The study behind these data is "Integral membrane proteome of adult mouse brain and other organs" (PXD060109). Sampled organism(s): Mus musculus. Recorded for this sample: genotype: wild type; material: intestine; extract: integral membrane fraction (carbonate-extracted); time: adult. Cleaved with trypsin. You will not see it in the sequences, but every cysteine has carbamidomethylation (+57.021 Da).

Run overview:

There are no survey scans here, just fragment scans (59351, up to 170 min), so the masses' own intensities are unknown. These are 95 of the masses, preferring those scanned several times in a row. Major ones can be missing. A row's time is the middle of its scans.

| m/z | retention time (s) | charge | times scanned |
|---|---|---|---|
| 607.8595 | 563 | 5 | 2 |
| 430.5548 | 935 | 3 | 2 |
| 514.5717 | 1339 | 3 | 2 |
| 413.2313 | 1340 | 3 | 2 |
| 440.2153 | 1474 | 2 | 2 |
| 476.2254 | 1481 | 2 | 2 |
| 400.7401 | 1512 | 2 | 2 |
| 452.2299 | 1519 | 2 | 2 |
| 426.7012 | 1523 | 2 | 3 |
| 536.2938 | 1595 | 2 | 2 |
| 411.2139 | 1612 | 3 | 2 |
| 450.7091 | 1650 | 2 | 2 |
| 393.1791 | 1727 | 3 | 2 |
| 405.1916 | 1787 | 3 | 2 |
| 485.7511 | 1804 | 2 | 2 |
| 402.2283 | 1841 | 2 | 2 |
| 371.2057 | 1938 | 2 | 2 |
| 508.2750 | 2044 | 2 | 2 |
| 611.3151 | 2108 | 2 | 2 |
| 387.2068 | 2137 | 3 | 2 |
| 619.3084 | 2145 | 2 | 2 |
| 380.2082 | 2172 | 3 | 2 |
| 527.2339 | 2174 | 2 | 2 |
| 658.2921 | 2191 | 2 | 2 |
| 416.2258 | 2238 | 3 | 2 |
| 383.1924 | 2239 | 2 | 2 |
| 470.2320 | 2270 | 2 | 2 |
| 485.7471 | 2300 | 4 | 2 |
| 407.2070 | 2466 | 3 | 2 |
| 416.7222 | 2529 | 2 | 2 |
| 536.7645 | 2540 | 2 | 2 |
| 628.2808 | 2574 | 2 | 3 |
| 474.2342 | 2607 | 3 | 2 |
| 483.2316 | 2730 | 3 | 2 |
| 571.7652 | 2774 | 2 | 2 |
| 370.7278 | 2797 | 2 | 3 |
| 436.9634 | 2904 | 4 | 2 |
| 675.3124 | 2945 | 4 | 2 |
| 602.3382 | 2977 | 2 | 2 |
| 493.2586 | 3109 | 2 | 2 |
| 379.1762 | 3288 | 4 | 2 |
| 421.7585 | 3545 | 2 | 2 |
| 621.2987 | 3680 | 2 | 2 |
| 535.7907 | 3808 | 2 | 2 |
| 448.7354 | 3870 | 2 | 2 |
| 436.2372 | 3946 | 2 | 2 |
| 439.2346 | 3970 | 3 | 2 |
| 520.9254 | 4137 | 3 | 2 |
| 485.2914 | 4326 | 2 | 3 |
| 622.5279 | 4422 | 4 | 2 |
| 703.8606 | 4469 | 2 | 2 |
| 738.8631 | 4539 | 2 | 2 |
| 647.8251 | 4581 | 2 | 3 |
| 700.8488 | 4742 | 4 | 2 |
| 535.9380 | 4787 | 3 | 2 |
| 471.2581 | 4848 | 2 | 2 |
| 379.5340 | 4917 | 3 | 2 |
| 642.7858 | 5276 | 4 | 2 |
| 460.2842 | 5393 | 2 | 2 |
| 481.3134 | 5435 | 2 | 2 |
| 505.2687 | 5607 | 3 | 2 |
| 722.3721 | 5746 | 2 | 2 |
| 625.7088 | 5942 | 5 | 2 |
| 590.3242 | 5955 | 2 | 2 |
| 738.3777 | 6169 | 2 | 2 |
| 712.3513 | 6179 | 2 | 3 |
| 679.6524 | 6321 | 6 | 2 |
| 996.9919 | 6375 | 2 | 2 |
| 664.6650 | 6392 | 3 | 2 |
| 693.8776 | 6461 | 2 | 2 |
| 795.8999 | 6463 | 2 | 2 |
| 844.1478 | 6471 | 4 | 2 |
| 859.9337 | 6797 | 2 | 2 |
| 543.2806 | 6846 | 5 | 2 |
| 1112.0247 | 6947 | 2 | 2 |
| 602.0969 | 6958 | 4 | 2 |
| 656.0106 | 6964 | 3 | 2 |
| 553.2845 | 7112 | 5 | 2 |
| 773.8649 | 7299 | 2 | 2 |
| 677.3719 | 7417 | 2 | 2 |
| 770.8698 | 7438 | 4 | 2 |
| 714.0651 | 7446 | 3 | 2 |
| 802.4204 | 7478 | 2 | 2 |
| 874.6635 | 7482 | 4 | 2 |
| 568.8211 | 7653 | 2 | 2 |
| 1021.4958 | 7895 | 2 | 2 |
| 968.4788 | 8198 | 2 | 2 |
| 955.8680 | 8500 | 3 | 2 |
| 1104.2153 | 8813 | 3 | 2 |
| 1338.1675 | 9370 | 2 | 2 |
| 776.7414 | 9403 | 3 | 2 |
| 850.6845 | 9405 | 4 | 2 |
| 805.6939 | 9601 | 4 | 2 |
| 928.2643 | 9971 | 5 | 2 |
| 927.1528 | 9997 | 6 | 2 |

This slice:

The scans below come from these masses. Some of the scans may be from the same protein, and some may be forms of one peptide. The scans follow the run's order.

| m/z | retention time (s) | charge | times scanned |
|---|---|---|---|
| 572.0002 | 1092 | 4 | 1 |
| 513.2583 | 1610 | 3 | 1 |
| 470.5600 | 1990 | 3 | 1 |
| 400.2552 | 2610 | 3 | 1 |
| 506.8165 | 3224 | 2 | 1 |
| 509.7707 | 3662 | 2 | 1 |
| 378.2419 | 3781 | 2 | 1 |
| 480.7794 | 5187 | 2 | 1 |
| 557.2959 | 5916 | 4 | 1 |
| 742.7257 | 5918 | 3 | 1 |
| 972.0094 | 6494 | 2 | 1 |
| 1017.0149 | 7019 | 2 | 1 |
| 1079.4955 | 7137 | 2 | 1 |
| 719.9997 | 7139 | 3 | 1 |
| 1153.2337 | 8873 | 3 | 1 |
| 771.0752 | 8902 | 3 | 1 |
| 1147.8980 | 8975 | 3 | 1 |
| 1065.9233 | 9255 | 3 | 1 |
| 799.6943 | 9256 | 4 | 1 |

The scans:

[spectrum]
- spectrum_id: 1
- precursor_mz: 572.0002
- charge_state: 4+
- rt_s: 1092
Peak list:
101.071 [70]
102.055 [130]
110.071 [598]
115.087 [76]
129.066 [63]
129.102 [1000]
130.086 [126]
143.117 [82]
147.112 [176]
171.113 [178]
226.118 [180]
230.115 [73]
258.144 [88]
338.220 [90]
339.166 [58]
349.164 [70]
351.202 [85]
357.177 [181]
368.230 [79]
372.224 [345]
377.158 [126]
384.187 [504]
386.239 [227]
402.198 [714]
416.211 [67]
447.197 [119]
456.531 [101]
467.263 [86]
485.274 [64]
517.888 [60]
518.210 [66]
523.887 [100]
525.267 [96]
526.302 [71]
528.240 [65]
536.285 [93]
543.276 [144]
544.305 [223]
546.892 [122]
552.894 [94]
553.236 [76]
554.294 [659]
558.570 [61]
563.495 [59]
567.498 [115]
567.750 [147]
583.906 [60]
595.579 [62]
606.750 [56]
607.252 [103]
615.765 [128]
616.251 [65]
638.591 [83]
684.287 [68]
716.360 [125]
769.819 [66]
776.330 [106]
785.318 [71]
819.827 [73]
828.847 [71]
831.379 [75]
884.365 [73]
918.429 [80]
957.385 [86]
Leading candidate: [-17.0265]-QQHTQEHTQEHSDSQEPQK
Estimated confidence: secure, 99%
Could also be: none found
From: Peroxisome assembly protein 26 (Pex26, Q8BGI5)
Fragment assignments: 147.11: y1 +K; 372.22: y3 +PQ; 716.36: y6 +SQE; 831.38: y7 +D; 918.43: y8 +S; 528.24: y9(2+) +H; 377.16: b3 +[-17.0265]-QQH; 615.77: b10(2+); 684.29: b11(2+) +H; 456.53: b11(3+); 785.32: b13(2+) +SD; 523.89: b13(3+); 828.85: b14(2+) +S; 552.89: b14(3+); 595.58: b15(3+) +Q; 957.39: b16(2+) +E; 638.59: b16(3+); 129.10: y1-H2O; 130.09: y1-NH3; 258.14: y2-NH3; 606.75: b10-H2O(2+); 607.25: b10-NH3(2+); 819.83: b14-H2O(2+); 884.37: b15-NH3(2+); 349.16: a3; 567.50: parent-H2O(4+); 567.75: parent-NH3(4+); 101.07: Q immonium; 102.06: E immonium; 110.07: H immonium

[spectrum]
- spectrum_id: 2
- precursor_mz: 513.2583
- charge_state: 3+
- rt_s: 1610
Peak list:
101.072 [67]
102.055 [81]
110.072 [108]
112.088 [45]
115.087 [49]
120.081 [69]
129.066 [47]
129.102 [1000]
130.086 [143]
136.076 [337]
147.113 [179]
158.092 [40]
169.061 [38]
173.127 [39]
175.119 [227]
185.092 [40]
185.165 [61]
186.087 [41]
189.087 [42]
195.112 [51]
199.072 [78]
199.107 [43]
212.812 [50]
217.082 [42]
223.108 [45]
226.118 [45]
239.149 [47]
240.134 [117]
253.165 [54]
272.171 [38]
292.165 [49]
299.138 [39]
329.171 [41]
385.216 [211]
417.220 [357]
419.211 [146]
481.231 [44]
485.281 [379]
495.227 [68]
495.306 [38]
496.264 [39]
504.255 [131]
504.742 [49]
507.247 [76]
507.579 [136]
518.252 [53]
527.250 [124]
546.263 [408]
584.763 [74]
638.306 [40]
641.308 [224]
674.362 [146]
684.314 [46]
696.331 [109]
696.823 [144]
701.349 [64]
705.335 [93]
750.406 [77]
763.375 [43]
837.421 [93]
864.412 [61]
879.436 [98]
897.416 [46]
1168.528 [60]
Leading candidate: KQLDSEYKEGGQR
Estimated confidence: secure, 99%
Could also be: none found
From: Transmembrane protein 19 (Tmem19, Q91W52)
Fragment assignments: 175.12: y1 +R; 417.22: y4 +GGQ; 546.26: y5 +E; 674.36: y6 +K; 837.42: y7 +Y; 419.21: y7(2+); 527.25: y9(2+) +SE; 1168.53: y10 +D; 584.76: y10(2+); 641.31: y11(2+) +L; 705.34: y12(2+) +Q; 701.35: b6; 864.41: b7 +Y; 158.09: y1-NH3; 329.17: y6-NH3(2+); 518.25: y9-H2O(2+); 696.33: y12-H2O(2+); 696.82: y12-NH3(2+); 239.15: b2-H2O; 240.13: b2-NH3; 120.08: b2-H2O(2+); 684.31: b6-NH3; 507.25: parent-H2O(3+); 507.58: parent-NH3(3+); 186.09: GQ internal; 189.09: SE-CO internal; 199.07: SE-H2O internal; 217.08: SE internal; 292.17: YK internal; 101.07: Q immonium; 102.06: E immonium; 112.09: R-NH3 immonium; 136.08: Y immonium

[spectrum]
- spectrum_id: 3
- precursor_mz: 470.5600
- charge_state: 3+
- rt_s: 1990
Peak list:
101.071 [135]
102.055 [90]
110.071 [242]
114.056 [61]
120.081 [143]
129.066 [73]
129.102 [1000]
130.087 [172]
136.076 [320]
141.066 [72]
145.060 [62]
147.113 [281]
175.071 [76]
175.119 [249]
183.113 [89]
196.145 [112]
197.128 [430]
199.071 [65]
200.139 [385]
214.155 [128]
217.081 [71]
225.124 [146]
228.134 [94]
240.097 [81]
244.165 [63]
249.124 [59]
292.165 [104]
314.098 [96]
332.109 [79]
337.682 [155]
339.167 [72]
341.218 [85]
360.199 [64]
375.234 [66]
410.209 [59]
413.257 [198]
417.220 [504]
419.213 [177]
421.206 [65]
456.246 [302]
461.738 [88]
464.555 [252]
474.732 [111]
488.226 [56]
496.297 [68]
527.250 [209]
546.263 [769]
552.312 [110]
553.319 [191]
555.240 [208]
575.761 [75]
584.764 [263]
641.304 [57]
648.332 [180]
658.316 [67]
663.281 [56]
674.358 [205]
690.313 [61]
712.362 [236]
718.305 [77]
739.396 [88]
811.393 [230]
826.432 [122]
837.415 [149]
Against scan 2, the neutral mass is about 128.09 Da lighter. The peaks in common include that scan's y4, y5, y6, y7, y7(2+), y9(2+), y10(2+) and y11(2+).
Leading candidate: QLDSEYKEGGQR
Estimated confidence: secure, 99%
Could also be: none found
From: Transmembrane protein 19 (Tmem19, Q91W52)
Fragment assignments: 175.12: y1 +R; 360.20: y3 +GQ; 417.22: y4 +G; 546.26: y5 +E; 674.36: y6 +K; 337.68: y6(2+); 837.42: y7 +Y; 419.21: y7(2+); 527.25: y9(2+) +SE; 584.76: y10(2+) +D; 641.30: y11(2+) +L; 410.21: y7-H2O(2+); 474.73: y8-H2O(2+); 575.76: y10-H2O(2+); 225.12: b2-NH3; 339.17: b3-H2O; 555.24: b5-H2O; 718.31: b6-H2O; 488.23: b8-H2O(2+); 101.07: a1; 214.16: a2; 464.56: parent-H2O(3+); 199.07: SE-H2O internal; 217.08: SE internal; 292.17: YK internal; 314.10: DSE-H2O internal; 332.11: DSE internal; 421.21: EYK internal; 102.06: E immonium; 136.08: Y immonium

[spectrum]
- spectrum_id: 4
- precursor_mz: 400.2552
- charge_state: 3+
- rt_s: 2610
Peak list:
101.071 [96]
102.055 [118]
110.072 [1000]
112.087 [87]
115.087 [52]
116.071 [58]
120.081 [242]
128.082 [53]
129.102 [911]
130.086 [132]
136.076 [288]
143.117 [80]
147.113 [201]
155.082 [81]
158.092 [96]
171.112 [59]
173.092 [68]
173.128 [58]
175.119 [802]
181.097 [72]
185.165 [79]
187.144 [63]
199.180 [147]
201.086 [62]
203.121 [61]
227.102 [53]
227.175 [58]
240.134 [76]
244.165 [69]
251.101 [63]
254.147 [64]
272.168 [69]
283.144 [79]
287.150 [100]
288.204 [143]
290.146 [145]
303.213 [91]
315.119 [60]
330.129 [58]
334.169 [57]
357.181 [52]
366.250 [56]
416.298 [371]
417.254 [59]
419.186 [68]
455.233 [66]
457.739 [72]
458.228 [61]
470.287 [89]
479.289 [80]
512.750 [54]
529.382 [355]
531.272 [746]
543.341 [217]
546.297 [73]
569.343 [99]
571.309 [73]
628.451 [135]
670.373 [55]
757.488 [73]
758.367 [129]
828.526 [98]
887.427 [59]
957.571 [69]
Leading candidate: IKEAEVIIRK
Estimated confidence: secure, 99%
Could also be: none found
From: Organic cation/carnitine transporter 2 (Slc22a5, Q9Z0E8) (or a close relative)
Fragment assignments: 147.11: y1 +K; 303.21: y2 +R; 416.30: y3 +I; 529.38: y4 +I; 628.45: y5 +V; 757.49: y6 +E; 828.53: y7 +A; 957.57: y8 +E; 479.29: y8(2+); 543.34: y9(2+) +K; 571.31: b5; 670.37: b6 +V; 129.10: y1-H2O; 130.09: y1-NH3; 470.29: y8-H2O(2+); 330.13: EAE internal; 102.06: E immonium; 112.09: R-NH3 immonium

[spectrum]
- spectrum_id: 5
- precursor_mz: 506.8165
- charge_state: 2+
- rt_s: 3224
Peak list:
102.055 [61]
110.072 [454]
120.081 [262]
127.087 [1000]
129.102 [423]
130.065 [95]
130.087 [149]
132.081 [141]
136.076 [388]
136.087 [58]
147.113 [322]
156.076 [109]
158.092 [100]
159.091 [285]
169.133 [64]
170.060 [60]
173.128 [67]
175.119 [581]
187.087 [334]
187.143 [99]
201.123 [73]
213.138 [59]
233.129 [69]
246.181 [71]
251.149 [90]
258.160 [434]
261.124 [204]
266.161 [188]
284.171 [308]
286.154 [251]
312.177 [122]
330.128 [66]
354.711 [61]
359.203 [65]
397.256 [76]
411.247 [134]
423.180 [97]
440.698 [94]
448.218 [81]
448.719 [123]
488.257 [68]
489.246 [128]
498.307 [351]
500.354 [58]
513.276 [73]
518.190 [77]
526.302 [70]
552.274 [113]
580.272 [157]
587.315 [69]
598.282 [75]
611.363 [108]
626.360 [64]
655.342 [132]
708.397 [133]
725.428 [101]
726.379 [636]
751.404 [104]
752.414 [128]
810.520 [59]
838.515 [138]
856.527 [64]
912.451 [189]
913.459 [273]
Leading candidate: RVQELVLR
Estimated confidence: secure, 98%
Could also be: none found
From: Leukocyte antigen CD37 (Cd37, Q61470)
Fragment assignments: 175.12: y1 +R; 500.35: y4 +LVL; 856.53: y7 +VQE; 513.28: b4; 626.36: b5 +L; 725.43: b6 +V; 838.52: b7 +L; 158.09: y1-NH3; 708.40: b6-NH3; 411.25: b7-NH3(2+); 810.52: a7; 498.31: parent-NH3(2+); 102.06: E immonium

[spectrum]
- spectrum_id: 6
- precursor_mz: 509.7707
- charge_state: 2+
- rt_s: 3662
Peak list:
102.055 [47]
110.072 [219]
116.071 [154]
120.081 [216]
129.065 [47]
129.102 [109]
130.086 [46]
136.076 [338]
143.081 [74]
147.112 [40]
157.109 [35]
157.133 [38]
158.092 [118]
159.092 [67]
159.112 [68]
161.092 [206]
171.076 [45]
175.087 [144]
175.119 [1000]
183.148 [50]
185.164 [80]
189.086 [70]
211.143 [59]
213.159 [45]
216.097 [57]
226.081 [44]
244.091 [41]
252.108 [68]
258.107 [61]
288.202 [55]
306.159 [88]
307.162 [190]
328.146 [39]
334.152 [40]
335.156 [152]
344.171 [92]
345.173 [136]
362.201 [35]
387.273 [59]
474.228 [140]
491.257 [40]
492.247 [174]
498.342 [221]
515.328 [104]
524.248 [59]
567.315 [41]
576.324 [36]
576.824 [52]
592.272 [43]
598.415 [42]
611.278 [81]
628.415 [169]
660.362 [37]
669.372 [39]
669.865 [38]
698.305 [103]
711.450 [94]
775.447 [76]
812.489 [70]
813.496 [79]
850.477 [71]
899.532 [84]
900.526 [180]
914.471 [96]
Leading candidate: NEM[+15.9949]LQVLR
Estimated confidence: secure, 99%
Could also be: none found
From: Calcineurin B homologous protein 2 (Chp2, Q9D869)
Fragment assignments: 175.12: y1 +R; 288.20: y2 +L; 387.27: y3 +V; 515.33: y4 +Q; 628.42: y5 +L; 775.45: y6 +M[+15.9949]; 244.09: b2 +NE; 157.11: y1-H2O; 158.09: y1-NH3; 711.45: y6-CH4SO; 226.08: b2-H2O; 216.10: a2; 102.06: E immonium

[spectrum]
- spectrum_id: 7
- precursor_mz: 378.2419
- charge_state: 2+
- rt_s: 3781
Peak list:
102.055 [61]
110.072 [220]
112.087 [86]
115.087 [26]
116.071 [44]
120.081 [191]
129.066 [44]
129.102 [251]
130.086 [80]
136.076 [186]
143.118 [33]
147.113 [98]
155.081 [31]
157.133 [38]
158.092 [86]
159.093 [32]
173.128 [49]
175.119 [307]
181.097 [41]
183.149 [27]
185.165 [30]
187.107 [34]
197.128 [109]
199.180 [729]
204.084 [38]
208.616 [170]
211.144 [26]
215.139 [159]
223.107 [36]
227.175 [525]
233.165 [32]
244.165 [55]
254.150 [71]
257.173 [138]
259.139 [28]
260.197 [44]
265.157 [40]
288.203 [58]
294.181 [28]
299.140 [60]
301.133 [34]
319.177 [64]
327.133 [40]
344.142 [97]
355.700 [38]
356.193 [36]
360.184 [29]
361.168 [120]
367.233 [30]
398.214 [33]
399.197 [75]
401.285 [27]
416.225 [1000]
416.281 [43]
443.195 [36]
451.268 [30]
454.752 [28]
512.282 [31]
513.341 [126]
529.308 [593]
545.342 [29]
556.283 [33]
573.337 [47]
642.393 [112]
Leading candidate: LLLPSGR
Estimated confidence: probable, 90%
Could also be: none found
From: Peroxisome assembly protein 26 (Pex26, Q8BGI5)
Fragment assignments: 175.12: y1 +R; 416.23: y4 +PSG; 208.62: y4(2+); 529.31: y5 +L; 265.16: y5(2+); 642.39: y6 +L; 227.18: b2 +LL; 158.09: y1-NH3; 398.21: y4-H2O; 399.20: y4-NH3; 512.28: y5-NH3; 199.18: a2; 183.15: LP-CO internal; 211.14: LP internal; 112.09: R-NH3 immonium

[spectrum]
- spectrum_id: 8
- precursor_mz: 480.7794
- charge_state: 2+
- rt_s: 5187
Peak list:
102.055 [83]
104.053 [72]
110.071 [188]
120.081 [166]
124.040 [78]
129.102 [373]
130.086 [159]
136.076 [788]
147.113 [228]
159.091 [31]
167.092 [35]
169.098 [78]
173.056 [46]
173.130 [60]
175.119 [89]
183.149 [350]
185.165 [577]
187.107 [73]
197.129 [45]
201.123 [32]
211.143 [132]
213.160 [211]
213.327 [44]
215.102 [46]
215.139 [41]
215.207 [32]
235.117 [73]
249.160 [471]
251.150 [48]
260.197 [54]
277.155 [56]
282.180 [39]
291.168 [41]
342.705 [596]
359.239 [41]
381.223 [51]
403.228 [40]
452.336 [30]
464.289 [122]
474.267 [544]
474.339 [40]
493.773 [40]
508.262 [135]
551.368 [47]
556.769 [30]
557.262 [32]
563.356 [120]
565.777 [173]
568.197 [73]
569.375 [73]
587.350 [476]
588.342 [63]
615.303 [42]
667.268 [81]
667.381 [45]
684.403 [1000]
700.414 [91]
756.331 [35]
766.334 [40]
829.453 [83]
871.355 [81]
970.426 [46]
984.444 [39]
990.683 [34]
Leading candidate: LYPLALRD
Estimated confidence: favoured, 65%
Could also be: none found
From: Peroxisome assembly protein 26 (Pex26, Q8BGI5), if the peptide is right
Fragment assignments: 403.23: y3 +LRD; 474.27: y4 +A; 587.35: y5 +L; 684.40: y6 +P; 342.71: y6(2+); 277.16: b2 +LY; 667.38: y6-NH3; 829.45: y7-H2O; 249.16: a2; 183.15: PL-CO internal; 211.14: PL internal; 282.18: PLA internal; 551.37: PLALR internal; 136.08: Y immonium

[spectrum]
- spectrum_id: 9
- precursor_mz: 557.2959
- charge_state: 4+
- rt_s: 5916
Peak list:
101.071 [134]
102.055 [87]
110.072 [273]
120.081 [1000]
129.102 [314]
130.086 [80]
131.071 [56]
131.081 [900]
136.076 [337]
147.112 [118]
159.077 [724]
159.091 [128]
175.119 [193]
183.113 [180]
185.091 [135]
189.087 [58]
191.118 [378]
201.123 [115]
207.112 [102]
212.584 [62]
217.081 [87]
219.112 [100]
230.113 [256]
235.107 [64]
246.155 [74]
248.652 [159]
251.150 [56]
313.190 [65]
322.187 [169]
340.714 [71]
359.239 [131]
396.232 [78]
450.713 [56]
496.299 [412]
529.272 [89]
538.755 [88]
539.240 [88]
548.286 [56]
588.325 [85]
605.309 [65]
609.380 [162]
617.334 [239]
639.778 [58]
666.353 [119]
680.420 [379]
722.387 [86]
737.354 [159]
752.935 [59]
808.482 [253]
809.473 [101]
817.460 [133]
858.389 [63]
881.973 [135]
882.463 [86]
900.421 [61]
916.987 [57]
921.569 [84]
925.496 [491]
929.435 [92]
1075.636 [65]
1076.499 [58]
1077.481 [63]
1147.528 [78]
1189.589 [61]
Leading candidate: SAAFSEEQRVEALQAIHLAR
Estimated confidence: secure, 99%
Could also be: none found
From: Peroxisome assembly protein 26 (Pex26, Q8BGI5)
Fragment assignments: 175.12: y1 +R; 246.16: y2 +A; 359.24: y3 +L; 496.30: y4 +H; 248.65: y4(2+); 609.38: y5 +I; 680.42: y6 +A; 340.71: y6(2+); 808.48: y7 +Q; 921.57: y8 +L; 752.94: y13(2+); 817.46: y14(2+) +E; 881.97: y15(2+) +E; 588.33: y15(3+); 925.50: y16(2+) +S; 617.33: y16(3+); 666.35: y17(3+) +F; 159.08: b2 +SA; 230.11: b3 +A; 396.23: y7-NH3(2+); 916.99: y16-NH3(2+); 131.08: a2; 189.09: SE-CO internal; 191.12: AF-CO internal; 207.11: FS-CO internal; 217.08: SE internal; 219.11: AF internal; 235.11: FS internal; 251.15: IH internal; 322.19: AIH internal; 101.07: Q immonium; 102.06: E immonium; 110.07: H immonium; 120.08: F immonium

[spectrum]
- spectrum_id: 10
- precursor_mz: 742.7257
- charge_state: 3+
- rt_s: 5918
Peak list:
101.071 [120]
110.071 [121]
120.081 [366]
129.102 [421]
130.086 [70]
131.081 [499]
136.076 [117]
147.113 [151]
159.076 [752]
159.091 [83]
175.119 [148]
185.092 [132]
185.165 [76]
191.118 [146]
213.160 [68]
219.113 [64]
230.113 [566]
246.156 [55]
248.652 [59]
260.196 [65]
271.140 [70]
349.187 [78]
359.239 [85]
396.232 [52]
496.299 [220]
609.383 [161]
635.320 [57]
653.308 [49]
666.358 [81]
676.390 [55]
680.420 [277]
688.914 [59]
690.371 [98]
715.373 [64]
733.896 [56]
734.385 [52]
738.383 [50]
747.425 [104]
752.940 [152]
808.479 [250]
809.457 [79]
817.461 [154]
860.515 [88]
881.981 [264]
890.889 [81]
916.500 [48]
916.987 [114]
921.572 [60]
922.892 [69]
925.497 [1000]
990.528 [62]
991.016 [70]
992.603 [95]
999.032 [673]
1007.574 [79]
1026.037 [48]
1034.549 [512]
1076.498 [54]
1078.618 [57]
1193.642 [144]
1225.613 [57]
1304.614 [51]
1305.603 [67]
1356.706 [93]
The same neutral mass as scan 9, in a different charge state and at about the same time. Shared peaks include that scan's y5, y6, y7, y13(2+), y14(2+), y15(2+), y16(2+) and y17(3+).
Leading candidate: SAAFSEEQRVEALQAIHLAR
Estimated confidence: secure, 99%
Could also be: none found
From: Peroxisome assembly protein 26 (Pex26, Q8BGI5)
Fragment assignments: 175.12: y1 +R; 246.16: y2 +A; 359.24: y3 +L; 496.30: y4 +H; 248.65: y4(2+); 609.38: y5 +I; 680.42: y6 +A; 808.48: y7 +Q; 992.60: y9 +AL; 688.91: y12(2+) +RVE; 752.94: y13(2+) +Q; 817.46: y14(2+) +E; 881.98: y15(2+) +E; 925.50: y16(2+) +S; 999.03: y17(2+) +F; 666.36: y17(3+); 1034.55: y18(2+) +A; 159.08: b2 +SA; 230.11: b3 +A; 1305.60: b12; 653.31: b12(2+); 991.02: b18(2+); 396.23: y7-NH3(2+); 916.50: y16-H2O(2+); 916.99: y16-NH3(2+); 990.53: y17-NH3(2+); 1026.04: y18-NH3(2+); 131.08: a2; 191.12: AF-CO internal; 219.11: AF internal; 101.07: Q immonium; 110.07: H immonium; 120.08: F immonium
Apparently also in the isolation window: KYDAFLASESLIK, 2+, precursor 742.90. Ions: 147.11: y1; 260.20: y2; 676.39: y6; 738.38: b6; 747.43: y7; 860.52: y8; 1007.57: y9; 1078.62: y10; 1193.64: y11; 1225.61: b11; 1356.71: y12

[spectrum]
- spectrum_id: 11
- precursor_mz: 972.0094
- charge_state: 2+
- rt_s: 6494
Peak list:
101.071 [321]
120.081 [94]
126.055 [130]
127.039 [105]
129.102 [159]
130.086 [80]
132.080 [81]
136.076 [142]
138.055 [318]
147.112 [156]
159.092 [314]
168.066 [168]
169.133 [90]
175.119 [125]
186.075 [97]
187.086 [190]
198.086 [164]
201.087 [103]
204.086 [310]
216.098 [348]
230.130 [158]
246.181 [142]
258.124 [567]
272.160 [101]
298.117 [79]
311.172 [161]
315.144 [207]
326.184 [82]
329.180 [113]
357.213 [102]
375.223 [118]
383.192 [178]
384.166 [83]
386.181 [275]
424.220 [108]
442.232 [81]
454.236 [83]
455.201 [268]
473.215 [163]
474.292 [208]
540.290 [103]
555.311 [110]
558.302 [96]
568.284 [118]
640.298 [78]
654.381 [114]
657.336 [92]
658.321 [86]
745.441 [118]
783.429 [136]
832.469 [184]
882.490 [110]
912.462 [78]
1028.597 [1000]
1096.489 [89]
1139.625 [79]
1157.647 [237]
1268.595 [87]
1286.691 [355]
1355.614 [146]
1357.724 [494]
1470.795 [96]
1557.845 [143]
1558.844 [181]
Leading candidate: AWQSLAEEPVSGTIVEVK
Estimated confidence: secure, 99%
Could also be: none found
From: Peroxisome assembly protein 26 (Pex26, Q8BGI5)
Fragment assignments: 147.11: y1 +K; 246.18: y2 +V; 375.22: y3 +E; 474.29: y4 +V; 745.44: y7 +GTI; 832.47: y8 +S; 1028.60: y10 +PV; 1157.65: y11 +E; 1286.69: y12 +E; 1357.72: y13 +A; 1470.80: y14 +L; 1557.85: y15 +S; 258.12: b2 +AW; 386.18: b3 +Q; 473.22: b4 +S; 657.34: b6 +LA; 129.10: y1-H2O; 130.09: y1-NH3; 357.21: y3-H2O; 1139.63: y11-H2O; 455.20: b4-H2O; 568.28: b5-H2O; 640.30: b6-NH3; 230.13: a2; 198.09: QS-H2O internal; 201.09: AE internal; 216.10: QS internal; 272.16: SLA internal; 311.17: QSL-H2O internal; 315.14: WQ internal; 329.18: QSL internal; 442.23: PVSGT internal; 555.31: PVSGTI internal; 101.07: Q immonium; 159.09: W immonium; 1558.84: y15 isotope

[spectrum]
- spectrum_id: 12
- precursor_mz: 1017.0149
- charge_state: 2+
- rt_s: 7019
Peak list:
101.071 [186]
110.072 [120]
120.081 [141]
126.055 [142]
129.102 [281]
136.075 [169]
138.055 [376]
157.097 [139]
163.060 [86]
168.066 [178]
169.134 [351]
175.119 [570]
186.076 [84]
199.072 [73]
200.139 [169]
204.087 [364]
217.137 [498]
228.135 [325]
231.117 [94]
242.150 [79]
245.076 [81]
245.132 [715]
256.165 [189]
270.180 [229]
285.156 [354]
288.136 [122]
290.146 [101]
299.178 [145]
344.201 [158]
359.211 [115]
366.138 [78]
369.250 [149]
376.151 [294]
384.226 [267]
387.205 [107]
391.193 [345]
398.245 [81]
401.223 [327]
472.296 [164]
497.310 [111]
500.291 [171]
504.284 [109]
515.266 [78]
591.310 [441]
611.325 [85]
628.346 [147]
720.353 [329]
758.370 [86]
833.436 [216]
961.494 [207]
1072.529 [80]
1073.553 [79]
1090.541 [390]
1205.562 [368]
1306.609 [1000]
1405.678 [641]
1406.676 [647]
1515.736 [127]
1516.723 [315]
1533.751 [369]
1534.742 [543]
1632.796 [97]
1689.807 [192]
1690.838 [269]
Leading candidate: LMVGVQVTDEQLESITDR
Estimated confidence: secure, 99%
Could also be: none found
From: Calcineurin B homologous protein 2 (Chp2, Q9D869)
Fragment assignments: 175.12: y1 +R; 290.15: y2 +D; 391.19: y3 +T; 504.28: y4 +I; 591.31: y5 +S; 720.35: y6 +E; 833.44: y7 +L; 961.49: y8 +Q; 1090.54: y9 +E; 1205.56: y10 +D; 1306.61: y11 +T; 1405.68: y12 +V; 1533.75: y13 +Q; 1632.80: y14 +V; 1689.81: y15 +G; 245.13: b2 +LM; 344.20: b3 +V; 401.22: b4 +G; 500.29: b5 +V; 628.35: b6 +Q; 1072.53: b10; 1515.74: y13-H2O; 1516.72: y13-NH3; 758.37: y13-H2O(2+); 611.33: b6-NH3; 217.14: a2; 472.30: a5; 129.10: VG-CO internal; 157.10: VG internal; 200.14: VQ-CO internal; 228.14: VQ internal; 231.12: MV internal; 242.15: QL internal; 245.08: DE internal; 256.17: VGV internal; 285.16: GVQ internal; 288.14: MVG internal; 384.23: VGVQ internal; 387.21: MVGV internal; 101.07: Q immonium; 1406.68: y12 isotope; 1534.74: y13 isotope

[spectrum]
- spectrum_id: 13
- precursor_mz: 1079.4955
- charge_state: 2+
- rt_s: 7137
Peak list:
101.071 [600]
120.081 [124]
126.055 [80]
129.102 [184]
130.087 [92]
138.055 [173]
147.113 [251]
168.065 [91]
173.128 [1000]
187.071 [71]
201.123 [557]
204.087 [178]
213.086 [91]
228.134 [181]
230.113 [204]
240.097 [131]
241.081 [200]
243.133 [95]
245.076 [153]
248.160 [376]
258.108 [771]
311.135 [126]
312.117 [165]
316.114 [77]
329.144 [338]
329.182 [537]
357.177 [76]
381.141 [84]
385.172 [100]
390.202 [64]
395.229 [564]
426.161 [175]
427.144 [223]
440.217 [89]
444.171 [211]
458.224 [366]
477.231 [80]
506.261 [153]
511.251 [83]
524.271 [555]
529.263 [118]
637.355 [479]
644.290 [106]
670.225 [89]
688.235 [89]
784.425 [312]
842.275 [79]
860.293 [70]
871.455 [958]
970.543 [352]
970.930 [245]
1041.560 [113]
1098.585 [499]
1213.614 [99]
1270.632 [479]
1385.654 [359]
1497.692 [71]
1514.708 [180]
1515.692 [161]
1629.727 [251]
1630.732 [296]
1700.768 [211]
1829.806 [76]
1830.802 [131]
Leading candidate: TVQEADEDGDGAVSFLEFTK
Estimated confidence: secure, 99%
Could also be: none found
From: Calcineurin B homologous protein 2 (Chp2, Q9D869)
Fragment assignments: 147.11: y1 +K; 248.16: y2 +T; 395.23: y3 +F; 524.27: y4 +E; 637.36: y5 +L; 784.43: y6 +F; 871.46: y7 +S; 1041.56: y9 +AV; 1098.59: y10 +G; 1213.61: y11 +D; 1270.63: y12 +G; 1385.65: y13 +D; 1514.71: y14 +E; 1629.73: y15 +D; 1700.77: y16 +A; 1829.81: y17 +E; 201.12: b2 +TV; 329.18: b3 +Q; 458.22: b4 +E; 529.26: b5 +A; 644.29: b6 +D; 129.10: y1-H2O; 130.09: y1-NH3; 506.26: y4-H2O; 970.93: y18-NH3(2+); 440.22: b4-H2O; 511.25: b5-H2O; 173.13: a2; 187.07: AD internal; 228.13: VQ internal; 230.11: QE-CO internal; 240.10: QE-H2O internal; 243.13: LE internal; 245.08: DE internal; 258.11: QE internal; 311.14: QEA-H2O internal; 316.11: EAD internal; 329.14: QEA internal; 357.18: VQE internal; 390.20: FLE internal; 444.17: QEAD internal; 477.23: SFLE internal; 101.07: Q immonium; 120.08: F immonium; 1630.73: y15 isotope; 1830.80: y17 isotope

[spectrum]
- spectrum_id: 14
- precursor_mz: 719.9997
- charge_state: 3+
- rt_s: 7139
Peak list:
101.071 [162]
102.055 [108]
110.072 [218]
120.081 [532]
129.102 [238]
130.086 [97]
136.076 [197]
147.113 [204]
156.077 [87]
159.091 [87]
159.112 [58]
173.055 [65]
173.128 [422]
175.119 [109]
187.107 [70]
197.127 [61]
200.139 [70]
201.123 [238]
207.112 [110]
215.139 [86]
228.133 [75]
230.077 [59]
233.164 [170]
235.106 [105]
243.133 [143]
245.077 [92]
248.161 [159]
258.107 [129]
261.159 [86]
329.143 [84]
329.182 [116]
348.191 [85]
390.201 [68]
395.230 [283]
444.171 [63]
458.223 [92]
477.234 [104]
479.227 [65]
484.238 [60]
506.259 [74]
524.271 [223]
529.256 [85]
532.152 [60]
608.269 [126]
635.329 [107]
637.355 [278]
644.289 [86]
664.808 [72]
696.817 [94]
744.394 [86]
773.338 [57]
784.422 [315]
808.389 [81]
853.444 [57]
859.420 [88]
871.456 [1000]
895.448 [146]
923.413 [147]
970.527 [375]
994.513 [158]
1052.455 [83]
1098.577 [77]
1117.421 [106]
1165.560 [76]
The same neutral mass as scan 13, in a different charge state and at about the same time. The peaks in common include that scan's y1, y2, y3, y4, y5, y6, y7 and y10.
Leading candidate: TVQEADEDGDGAVSFLEFTK
Estimated confidence: secure, 99%
Could also be: none found
From: Calcineurin B homologous protein 2 (Chp2, Q9D869)
Fragment assignments: 147.11: y1 +K; 248.16: y2 +T; 395.23: y3 +F; 524.27: y4 +E; 637.36: y5 +L; 784.42: y6 +F; 871.46: y7 +S; 970.53: y8 +V; 1098.58: y10 +GA; 201.12: b2 +TV; 329.18: b3 +Q; 458.22: b4 +E; 529.26: b5 +A; 644.29: b6 +D; 773.34: b7 +E; 1117.42: b11; 129.10: y1-H2O; 130.09: y1-NH3; 506.26: y4-H2O; 853.44: y7-H2O; 173.13: a2; 159.11: VS-CO internal; 173.06: DG internal; 187.11: VS internal; 200.14: VQ-CO internal; 207.11: SF-CO internal; 215.14: LE-CO internal; 228.13: VQ internal; 230.08: GDG internal; 233.16: FL-CO internal; 235.11: SF internal; 243.13: LE internal; 245.08: DE internal; 258.11: QE internal; 261.16: FL internal; 329.14: QEA internal; 348.19: SFL internal; 390.20: FLE internal; 444.17: QEAD internal; 477.23: SFLE internal; 101.07: Q immonium; 102.06: E immonium; 120.08: F immonium

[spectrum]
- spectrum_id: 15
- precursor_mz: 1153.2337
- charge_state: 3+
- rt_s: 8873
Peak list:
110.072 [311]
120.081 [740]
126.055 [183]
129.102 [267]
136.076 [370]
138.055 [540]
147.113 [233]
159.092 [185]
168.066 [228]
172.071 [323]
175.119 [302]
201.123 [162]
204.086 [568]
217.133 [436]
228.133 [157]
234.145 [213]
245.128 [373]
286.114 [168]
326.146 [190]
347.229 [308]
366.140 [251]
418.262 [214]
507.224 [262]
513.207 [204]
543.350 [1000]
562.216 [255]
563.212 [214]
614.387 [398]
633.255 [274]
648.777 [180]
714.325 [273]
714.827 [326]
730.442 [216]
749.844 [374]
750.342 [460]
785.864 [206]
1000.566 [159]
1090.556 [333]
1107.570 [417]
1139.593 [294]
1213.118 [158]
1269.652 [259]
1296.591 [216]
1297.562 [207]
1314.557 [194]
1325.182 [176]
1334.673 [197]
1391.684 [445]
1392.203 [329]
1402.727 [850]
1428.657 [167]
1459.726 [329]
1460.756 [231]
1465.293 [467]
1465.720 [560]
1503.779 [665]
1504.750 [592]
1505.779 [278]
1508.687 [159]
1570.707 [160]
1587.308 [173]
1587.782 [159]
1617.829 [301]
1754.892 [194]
Leading candidate: [-17.0265]-QHTASWM[+15.9949]CLSLLAALASSAGDTWASEVAPVLSK
Estimated confidence: probable, 90%
Could also be: none found
From: Transmembrane protein 19 (Tmem19, Q91W52)
Fragment assignments: 147.11: y1 +K; 234.15: y2 +S; 347.23: y3 +L; 543.35: y5 +PV; 614.39: y6 +A; 1000.57: y10; 1402.73: y13 +DTW; 1314.56: b11; 714.33: b12(2+) +L; 749.84: b13(2+) +A; 129.10: y1-H2O; 648.78: b11-H2O(2+); 110.07: H immonium; 159.09: W immonium; 714.83: b12(2+) isotope; 750.34: b13(2+) isotope

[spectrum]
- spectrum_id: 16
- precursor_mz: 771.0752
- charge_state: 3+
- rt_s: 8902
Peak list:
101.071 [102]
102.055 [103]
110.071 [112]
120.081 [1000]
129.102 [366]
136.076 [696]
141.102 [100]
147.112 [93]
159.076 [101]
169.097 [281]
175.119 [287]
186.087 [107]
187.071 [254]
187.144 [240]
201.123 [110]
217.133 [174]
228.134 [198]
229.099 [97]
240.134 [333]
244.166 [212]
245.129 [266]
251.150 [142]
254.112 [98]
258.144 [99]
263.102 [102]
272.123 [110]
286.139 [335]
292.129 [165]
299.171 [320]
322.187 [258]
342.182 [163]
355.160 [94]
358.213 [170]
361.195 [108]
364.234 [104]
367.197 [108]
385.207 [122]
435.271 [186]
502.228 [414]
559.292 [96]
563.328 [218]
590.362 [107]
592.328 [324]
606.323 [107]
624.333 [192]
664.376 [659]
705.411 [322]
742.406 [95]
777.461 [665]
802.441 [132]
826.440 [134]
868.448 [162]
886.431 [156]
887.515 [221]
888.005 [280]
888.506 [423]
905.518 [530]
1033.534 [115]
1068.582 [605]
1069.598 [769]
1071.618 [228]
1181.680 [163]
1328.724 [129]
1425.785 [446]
Leading candidate: FDPAAPSSLPFLYQLTQLFR
Estimated confidence: secure, 99%
Could also be: none found
From: Peroxisome assembly protein 26 (Pex26, Q8BGI5)
Fragment assignments: 175.12: y1 +R; 322.19: y2 +F; 435.27: y3 +L; 563.33: y4 +Q; 664.38: y5 +T; 777.46: y6 +L; 905.52: y7 +Q; 1068.58: y8 +Y; 1328.72: y10 +FL; 1425.79: y11 +P; 263.10: b2 +FD; 502.23: b5 +PAA; 886.43: b9; 887.52: y7-H2O; 141.10: PA-CO internal; 169.10: PA internal; 201.12: SL internal; 217.13: PF-CO internal; 240.13: PAA internal; 245.13: PF internal; 254.11: PSS-H2O internal; 272.12: PSS internal; 292.13: YQ internal; 355.16: DPAA internal; 358.21: LPF internal; 385.21: PSSL internal; 101.07: Q immonium; 120.08: F immonium; 136.08: Y immonium

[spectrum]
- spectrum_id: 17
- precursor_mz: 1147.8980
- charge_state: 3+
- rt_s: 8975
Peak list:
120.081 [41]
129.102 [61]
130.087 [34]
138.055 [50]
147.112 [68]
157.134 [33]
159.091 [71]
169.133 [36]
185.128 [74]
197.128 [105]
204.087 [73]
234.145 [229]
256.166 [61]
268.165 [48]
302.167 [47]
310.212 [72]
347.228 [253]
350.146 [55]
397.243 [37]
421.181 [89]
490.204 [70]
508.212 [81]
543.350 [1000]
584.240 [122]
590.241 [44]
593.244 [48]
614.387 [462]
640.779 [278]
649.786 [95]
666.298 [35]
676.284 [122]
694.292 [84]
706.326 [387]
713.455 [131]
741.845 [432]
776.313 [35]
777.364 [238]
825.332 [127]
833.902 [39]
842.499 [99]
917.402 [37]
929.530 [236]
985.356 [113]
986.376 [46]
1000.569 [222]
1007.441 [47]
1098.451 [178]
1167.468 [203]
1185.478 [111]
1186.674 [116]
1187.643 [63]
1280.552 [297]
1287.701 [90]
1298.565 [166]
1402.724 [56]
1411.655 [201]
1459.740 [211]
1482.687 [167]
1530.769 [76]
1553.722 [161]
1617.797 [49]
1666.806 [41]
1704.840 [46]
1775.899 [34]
Against scan 15, this peptide measures about 16.01 Da lighter. The peaks in common include scan 15's y1, y2, y3, y5, y6, y10 and y13. Moved by the same mass, divided by the ion's charge: scan 15's b11 to 1298.57, b12(2+) to 706.33, b13(2+) to 741.85.
Leading candidate: [-17.0265]-QHTASWMCLSLLAALASSAGDTWASEVAPVLSK
Estimated confidence: secure, 99%
Could also be: none found
From: Transmembrane protein 19 (Tmem19, Q91W52)
Fragment assignments: 147.11: y1 +K; 234.15: y2 +S; 347.23: y3 +L; 543.35: y5 +PV; 614.39: y6 +A; 713.46: y7 +V; 842.50: y8 +E; 929.53: y9 +S; 1000.57: y10 +A; 1287.70: y12 +TW; 1402.72: y13 +D; 1459.74: y14 +G; 1530.77: y15 +A; 1617.80: y16 +S; 1704.84: y17 +S; 350.15: b3 +[-17.0265]-QHT; 421.18: b4 +A; 508.21: b5 +S; 694.29: b6 +W; 825.33: b7 +M; 985.36: b8 +C; 1098.45: b9 +L; 1185.48: b10 +S; 593.24: b10(2+); 1298.57: b11 +L; 649.79: b11(2+); 1411.66: b12 +L; 706.33: b12(2+); 1482.69: b13 +A; 741.85: b13(2+); 1553.72: b14 +A; 777.36: b14(2+); 1666.81: b15 +L; 833.90: b15(2+); 129.10: y1-H2O; 130.09: y1-NH3; 490.20: b5-H2O; 676.28: b6-H2O; 1167.47: b10-H2O; 584.24: b10-H2O(2+); 1280.55: b11-H2O; 640.78: b11-H2O(2+); 666.30: a6; 157.13: LA-CO internal; 169.13: PV-CO internal; 185.13: LA internal; 197.13: PV internal; 256.17: LAA internal; 268.17: VAP internal; 310.21: PVL internal; 397.24: PVLS internal; 159.09: W immonium

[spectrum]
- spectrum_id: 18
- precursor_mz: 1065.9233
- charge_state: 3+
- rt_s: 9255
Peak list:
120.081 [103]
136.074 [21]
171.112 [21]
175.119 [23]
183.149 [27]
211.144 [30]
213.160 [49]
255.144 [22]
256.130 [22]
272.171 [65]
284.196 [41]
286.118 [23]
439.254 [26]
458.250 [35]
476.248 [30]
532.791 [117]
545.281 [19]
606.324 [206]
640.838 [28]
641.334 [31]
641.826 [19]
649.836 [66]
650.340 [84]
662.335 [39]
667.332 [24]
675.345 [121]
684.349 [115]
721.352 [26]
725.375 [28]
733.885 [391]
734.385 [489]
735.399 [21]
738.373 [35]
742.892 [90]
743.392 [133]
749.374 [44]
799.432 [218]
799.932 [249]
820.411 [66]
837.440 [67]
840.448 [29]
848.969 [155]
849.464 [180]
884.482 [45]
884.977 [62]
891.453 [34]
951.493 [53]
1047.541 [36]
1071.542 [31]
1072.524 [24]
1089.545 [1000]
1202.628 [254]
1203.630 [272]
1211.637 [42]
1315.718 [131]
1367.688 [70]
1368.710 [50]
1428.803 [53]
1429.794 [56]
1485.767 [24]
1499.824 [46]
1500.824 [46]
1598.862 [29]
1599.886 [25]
Leading candidate: PILDNNAVNLFSSVLVALLLPTAASGFWPR
Estimated confidence: secure, 99%
Could also be: none found
From: Transmembrane protein 19 (Tmem19, Q91W52)
Fragment assignments: 175.12: y1 +R; 272.17: y2 +P; 458.25: y3 +W; 662.34: y5 +GF; 749.37: y6 +S; 820.41: y7 +A; 891.45: y8 +A; 1089.55: y10 +PT; 545.28: y10(2+); 1202.63: y11 +L; 1315.72: y12 +L; 1428.80: y13 +L; 1499.82: y14 +A; 211.14: b2 +PI; 439.25: b4 +LD; 667.33: b6 +NN; 738.37: b7 +A; 837.44: b8 +V; 951.49: b9 +N; 1211.64: b11 +LF; 255.14: y2-NH3; 1071.54: y10-H2O; 1072.52: y10-NH3; 649.84: y12-NH3(2+); 721.35: b7-NH3; 1047.54: b10-NH3; 1367.69: b13-H2O; 183.15: a2; 171.11: AV internal; 213.16: VL internal; 284.20: LVA internal; 120.08: F immonium; 650.34: y12-NH3(2+) isotope; 1203.63: y11 isotope; 1429.79: y13 isotope; 1500.82: y14 isotope

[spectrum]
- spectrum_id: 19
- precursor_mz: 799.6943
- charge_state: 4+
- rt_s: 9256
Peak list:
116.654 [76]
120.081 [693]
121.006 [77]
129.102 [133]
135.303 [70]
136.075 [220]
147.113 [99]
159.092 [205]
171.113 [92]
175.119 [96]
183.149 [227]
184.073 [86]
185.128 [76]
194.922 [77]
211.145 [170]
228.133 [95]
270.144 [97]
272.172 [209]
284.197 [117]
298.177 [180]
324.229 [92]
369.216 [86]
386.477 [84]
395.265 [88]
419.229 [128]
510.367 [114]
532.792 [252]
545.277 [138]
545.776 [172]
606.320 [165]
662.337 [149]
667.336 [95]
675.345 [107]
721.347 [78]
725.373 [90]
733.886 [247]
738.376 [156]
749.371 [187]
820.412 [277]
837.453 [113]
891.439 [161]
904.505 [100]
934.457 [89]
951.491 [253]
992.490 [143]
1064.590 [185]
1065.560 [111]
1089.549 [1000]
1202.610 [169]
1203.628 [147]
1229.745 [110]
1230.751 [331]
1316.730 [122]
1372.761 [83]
The same neutral mass as scan 18, in a different charge state and at about the same time. Shared peaks include scan 18's y2, y5, y6, y7, y8, y10, y10(2+) and y11.
Leading candidate: PILDNNAVNLFSSVLVALLLPTAASGFWPR
Estimated confidence: secure, 99%
Could also be: none found
From: Transmembrane protein 19 (Tmem19, Q91W52)
Fragment assignments: 175.12: y1 +R; 272.17: y2 +P; 662.34: y5 +GFW; 749.37: y6 +S; 820.41: y7 +A; 891.44: y8 +A; 992.49: y9 +T; 1089.55: y10 +P; 545.28: y10(2+); 1202.61: y11 +L; 211.15: b2 +PI; 324.23: b3 +L; 667.34: b6 +DNN; 738.38: b7 +A; 837.45: b8 +V; 951.49: b9 +N; 1064.59: b10 +L; 721.35: b7-NH3; 934.46: b9-NH3; 183.15: a2; 171.11: AV internal; 185.13: AL internal; 228.13: NL internal; 270.14: PTA internal; 284.20: LVA internal; 120.08: F immonium; 159.09: W immonium; 545.78: y10(2+) isotope

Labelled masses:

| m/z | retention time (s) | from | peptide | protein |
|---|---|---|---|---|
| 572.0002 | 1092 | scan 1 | [-17.0265]-QQHTQEHTQEHSDSQEPQK | Pex26 |
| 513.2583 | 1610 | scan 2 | KQLDSEYKEGGQR | Tmem19 |
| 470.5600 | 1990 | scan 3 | QLDSEYKEGGQR | Tmem19 |
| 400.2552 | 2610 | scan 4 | IKEAEVIIRK | Slc22a5 (or a close relative) |
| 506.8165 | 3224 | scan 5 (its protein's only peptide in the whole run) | RVQELVLR | Cd37 (rests on one peptide) |
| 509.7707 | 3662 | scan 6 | NEM[+15.9949]LQVLR | Chp2 |
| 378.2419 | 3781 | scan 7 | LLLPSGR | Pex26 |
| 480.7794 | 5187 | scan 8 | LYPLALRD (uncertain) | Pex26, if the peptide is right |
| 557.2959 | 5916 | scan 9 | SAAFSEEQRVEALQAIHLAR | Pex26 |
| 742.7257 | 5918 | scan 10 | SAAFSEEQRVEALQAIHLAR | Pex26 |
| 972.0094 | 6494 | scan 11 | AWQSLAEEPVSGTIVEVK | Pex26 |
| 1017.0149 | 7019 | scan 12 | LMVGVQVTDEQLESITDR | Chp2 |
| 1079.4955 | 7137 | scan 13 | TVQEADEDGDGAVSFLEFTK | Chp2 |
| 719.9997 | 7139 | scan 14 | TVQEADEDGDGAVSFLEFTK | Chp2 |
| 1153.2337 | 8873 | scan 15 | [-17.0265]-QHTASWM[+15.9949]CLSLLAALASSAGDTWASEVAPVLSK | Tmem19 |
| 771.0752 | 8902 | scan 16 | FDPAAPSSLPFLYQLTQLFR | Pex26 |
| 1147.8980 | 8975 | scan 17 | [-17.0265]-QHTASWMCLSLLAALASSAGDTWASEVAPVLSK | Tmem19 |
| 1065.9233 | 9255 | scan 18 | PILDNNAVNLFSSVLVALLLPTAASGFWPR | Tmem19 |
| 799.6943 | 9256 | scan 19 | PILDNNAVNLFSSVLVALLLPTAASGFWPR | Tmem19 |

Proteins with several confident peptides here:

- Scans 1, 7, 9, 10, 11 and 16: 5 peptides of Peroxisome assembly protein 26 (Pex26, Q8BGI5). These scans cover residues 61-78, 163-169, 180-218 and 269-288 of its 305 residues. Scan 8 may belong here too.
- Scans 2, 3, 15, 17, 18 and 19: 4 peptides of Transmembrane protein 19 (Tmem19, Q91W52). These scans cover residues 119-131, 166-198 and 306-335 of its 336 residues.
- Scans 6, 12, 13 and 14: 3 peptides of Calcineurin B homologous protein 2 (Chp2, Q9D869). These scans cover residues 134-179 of its 196 residues.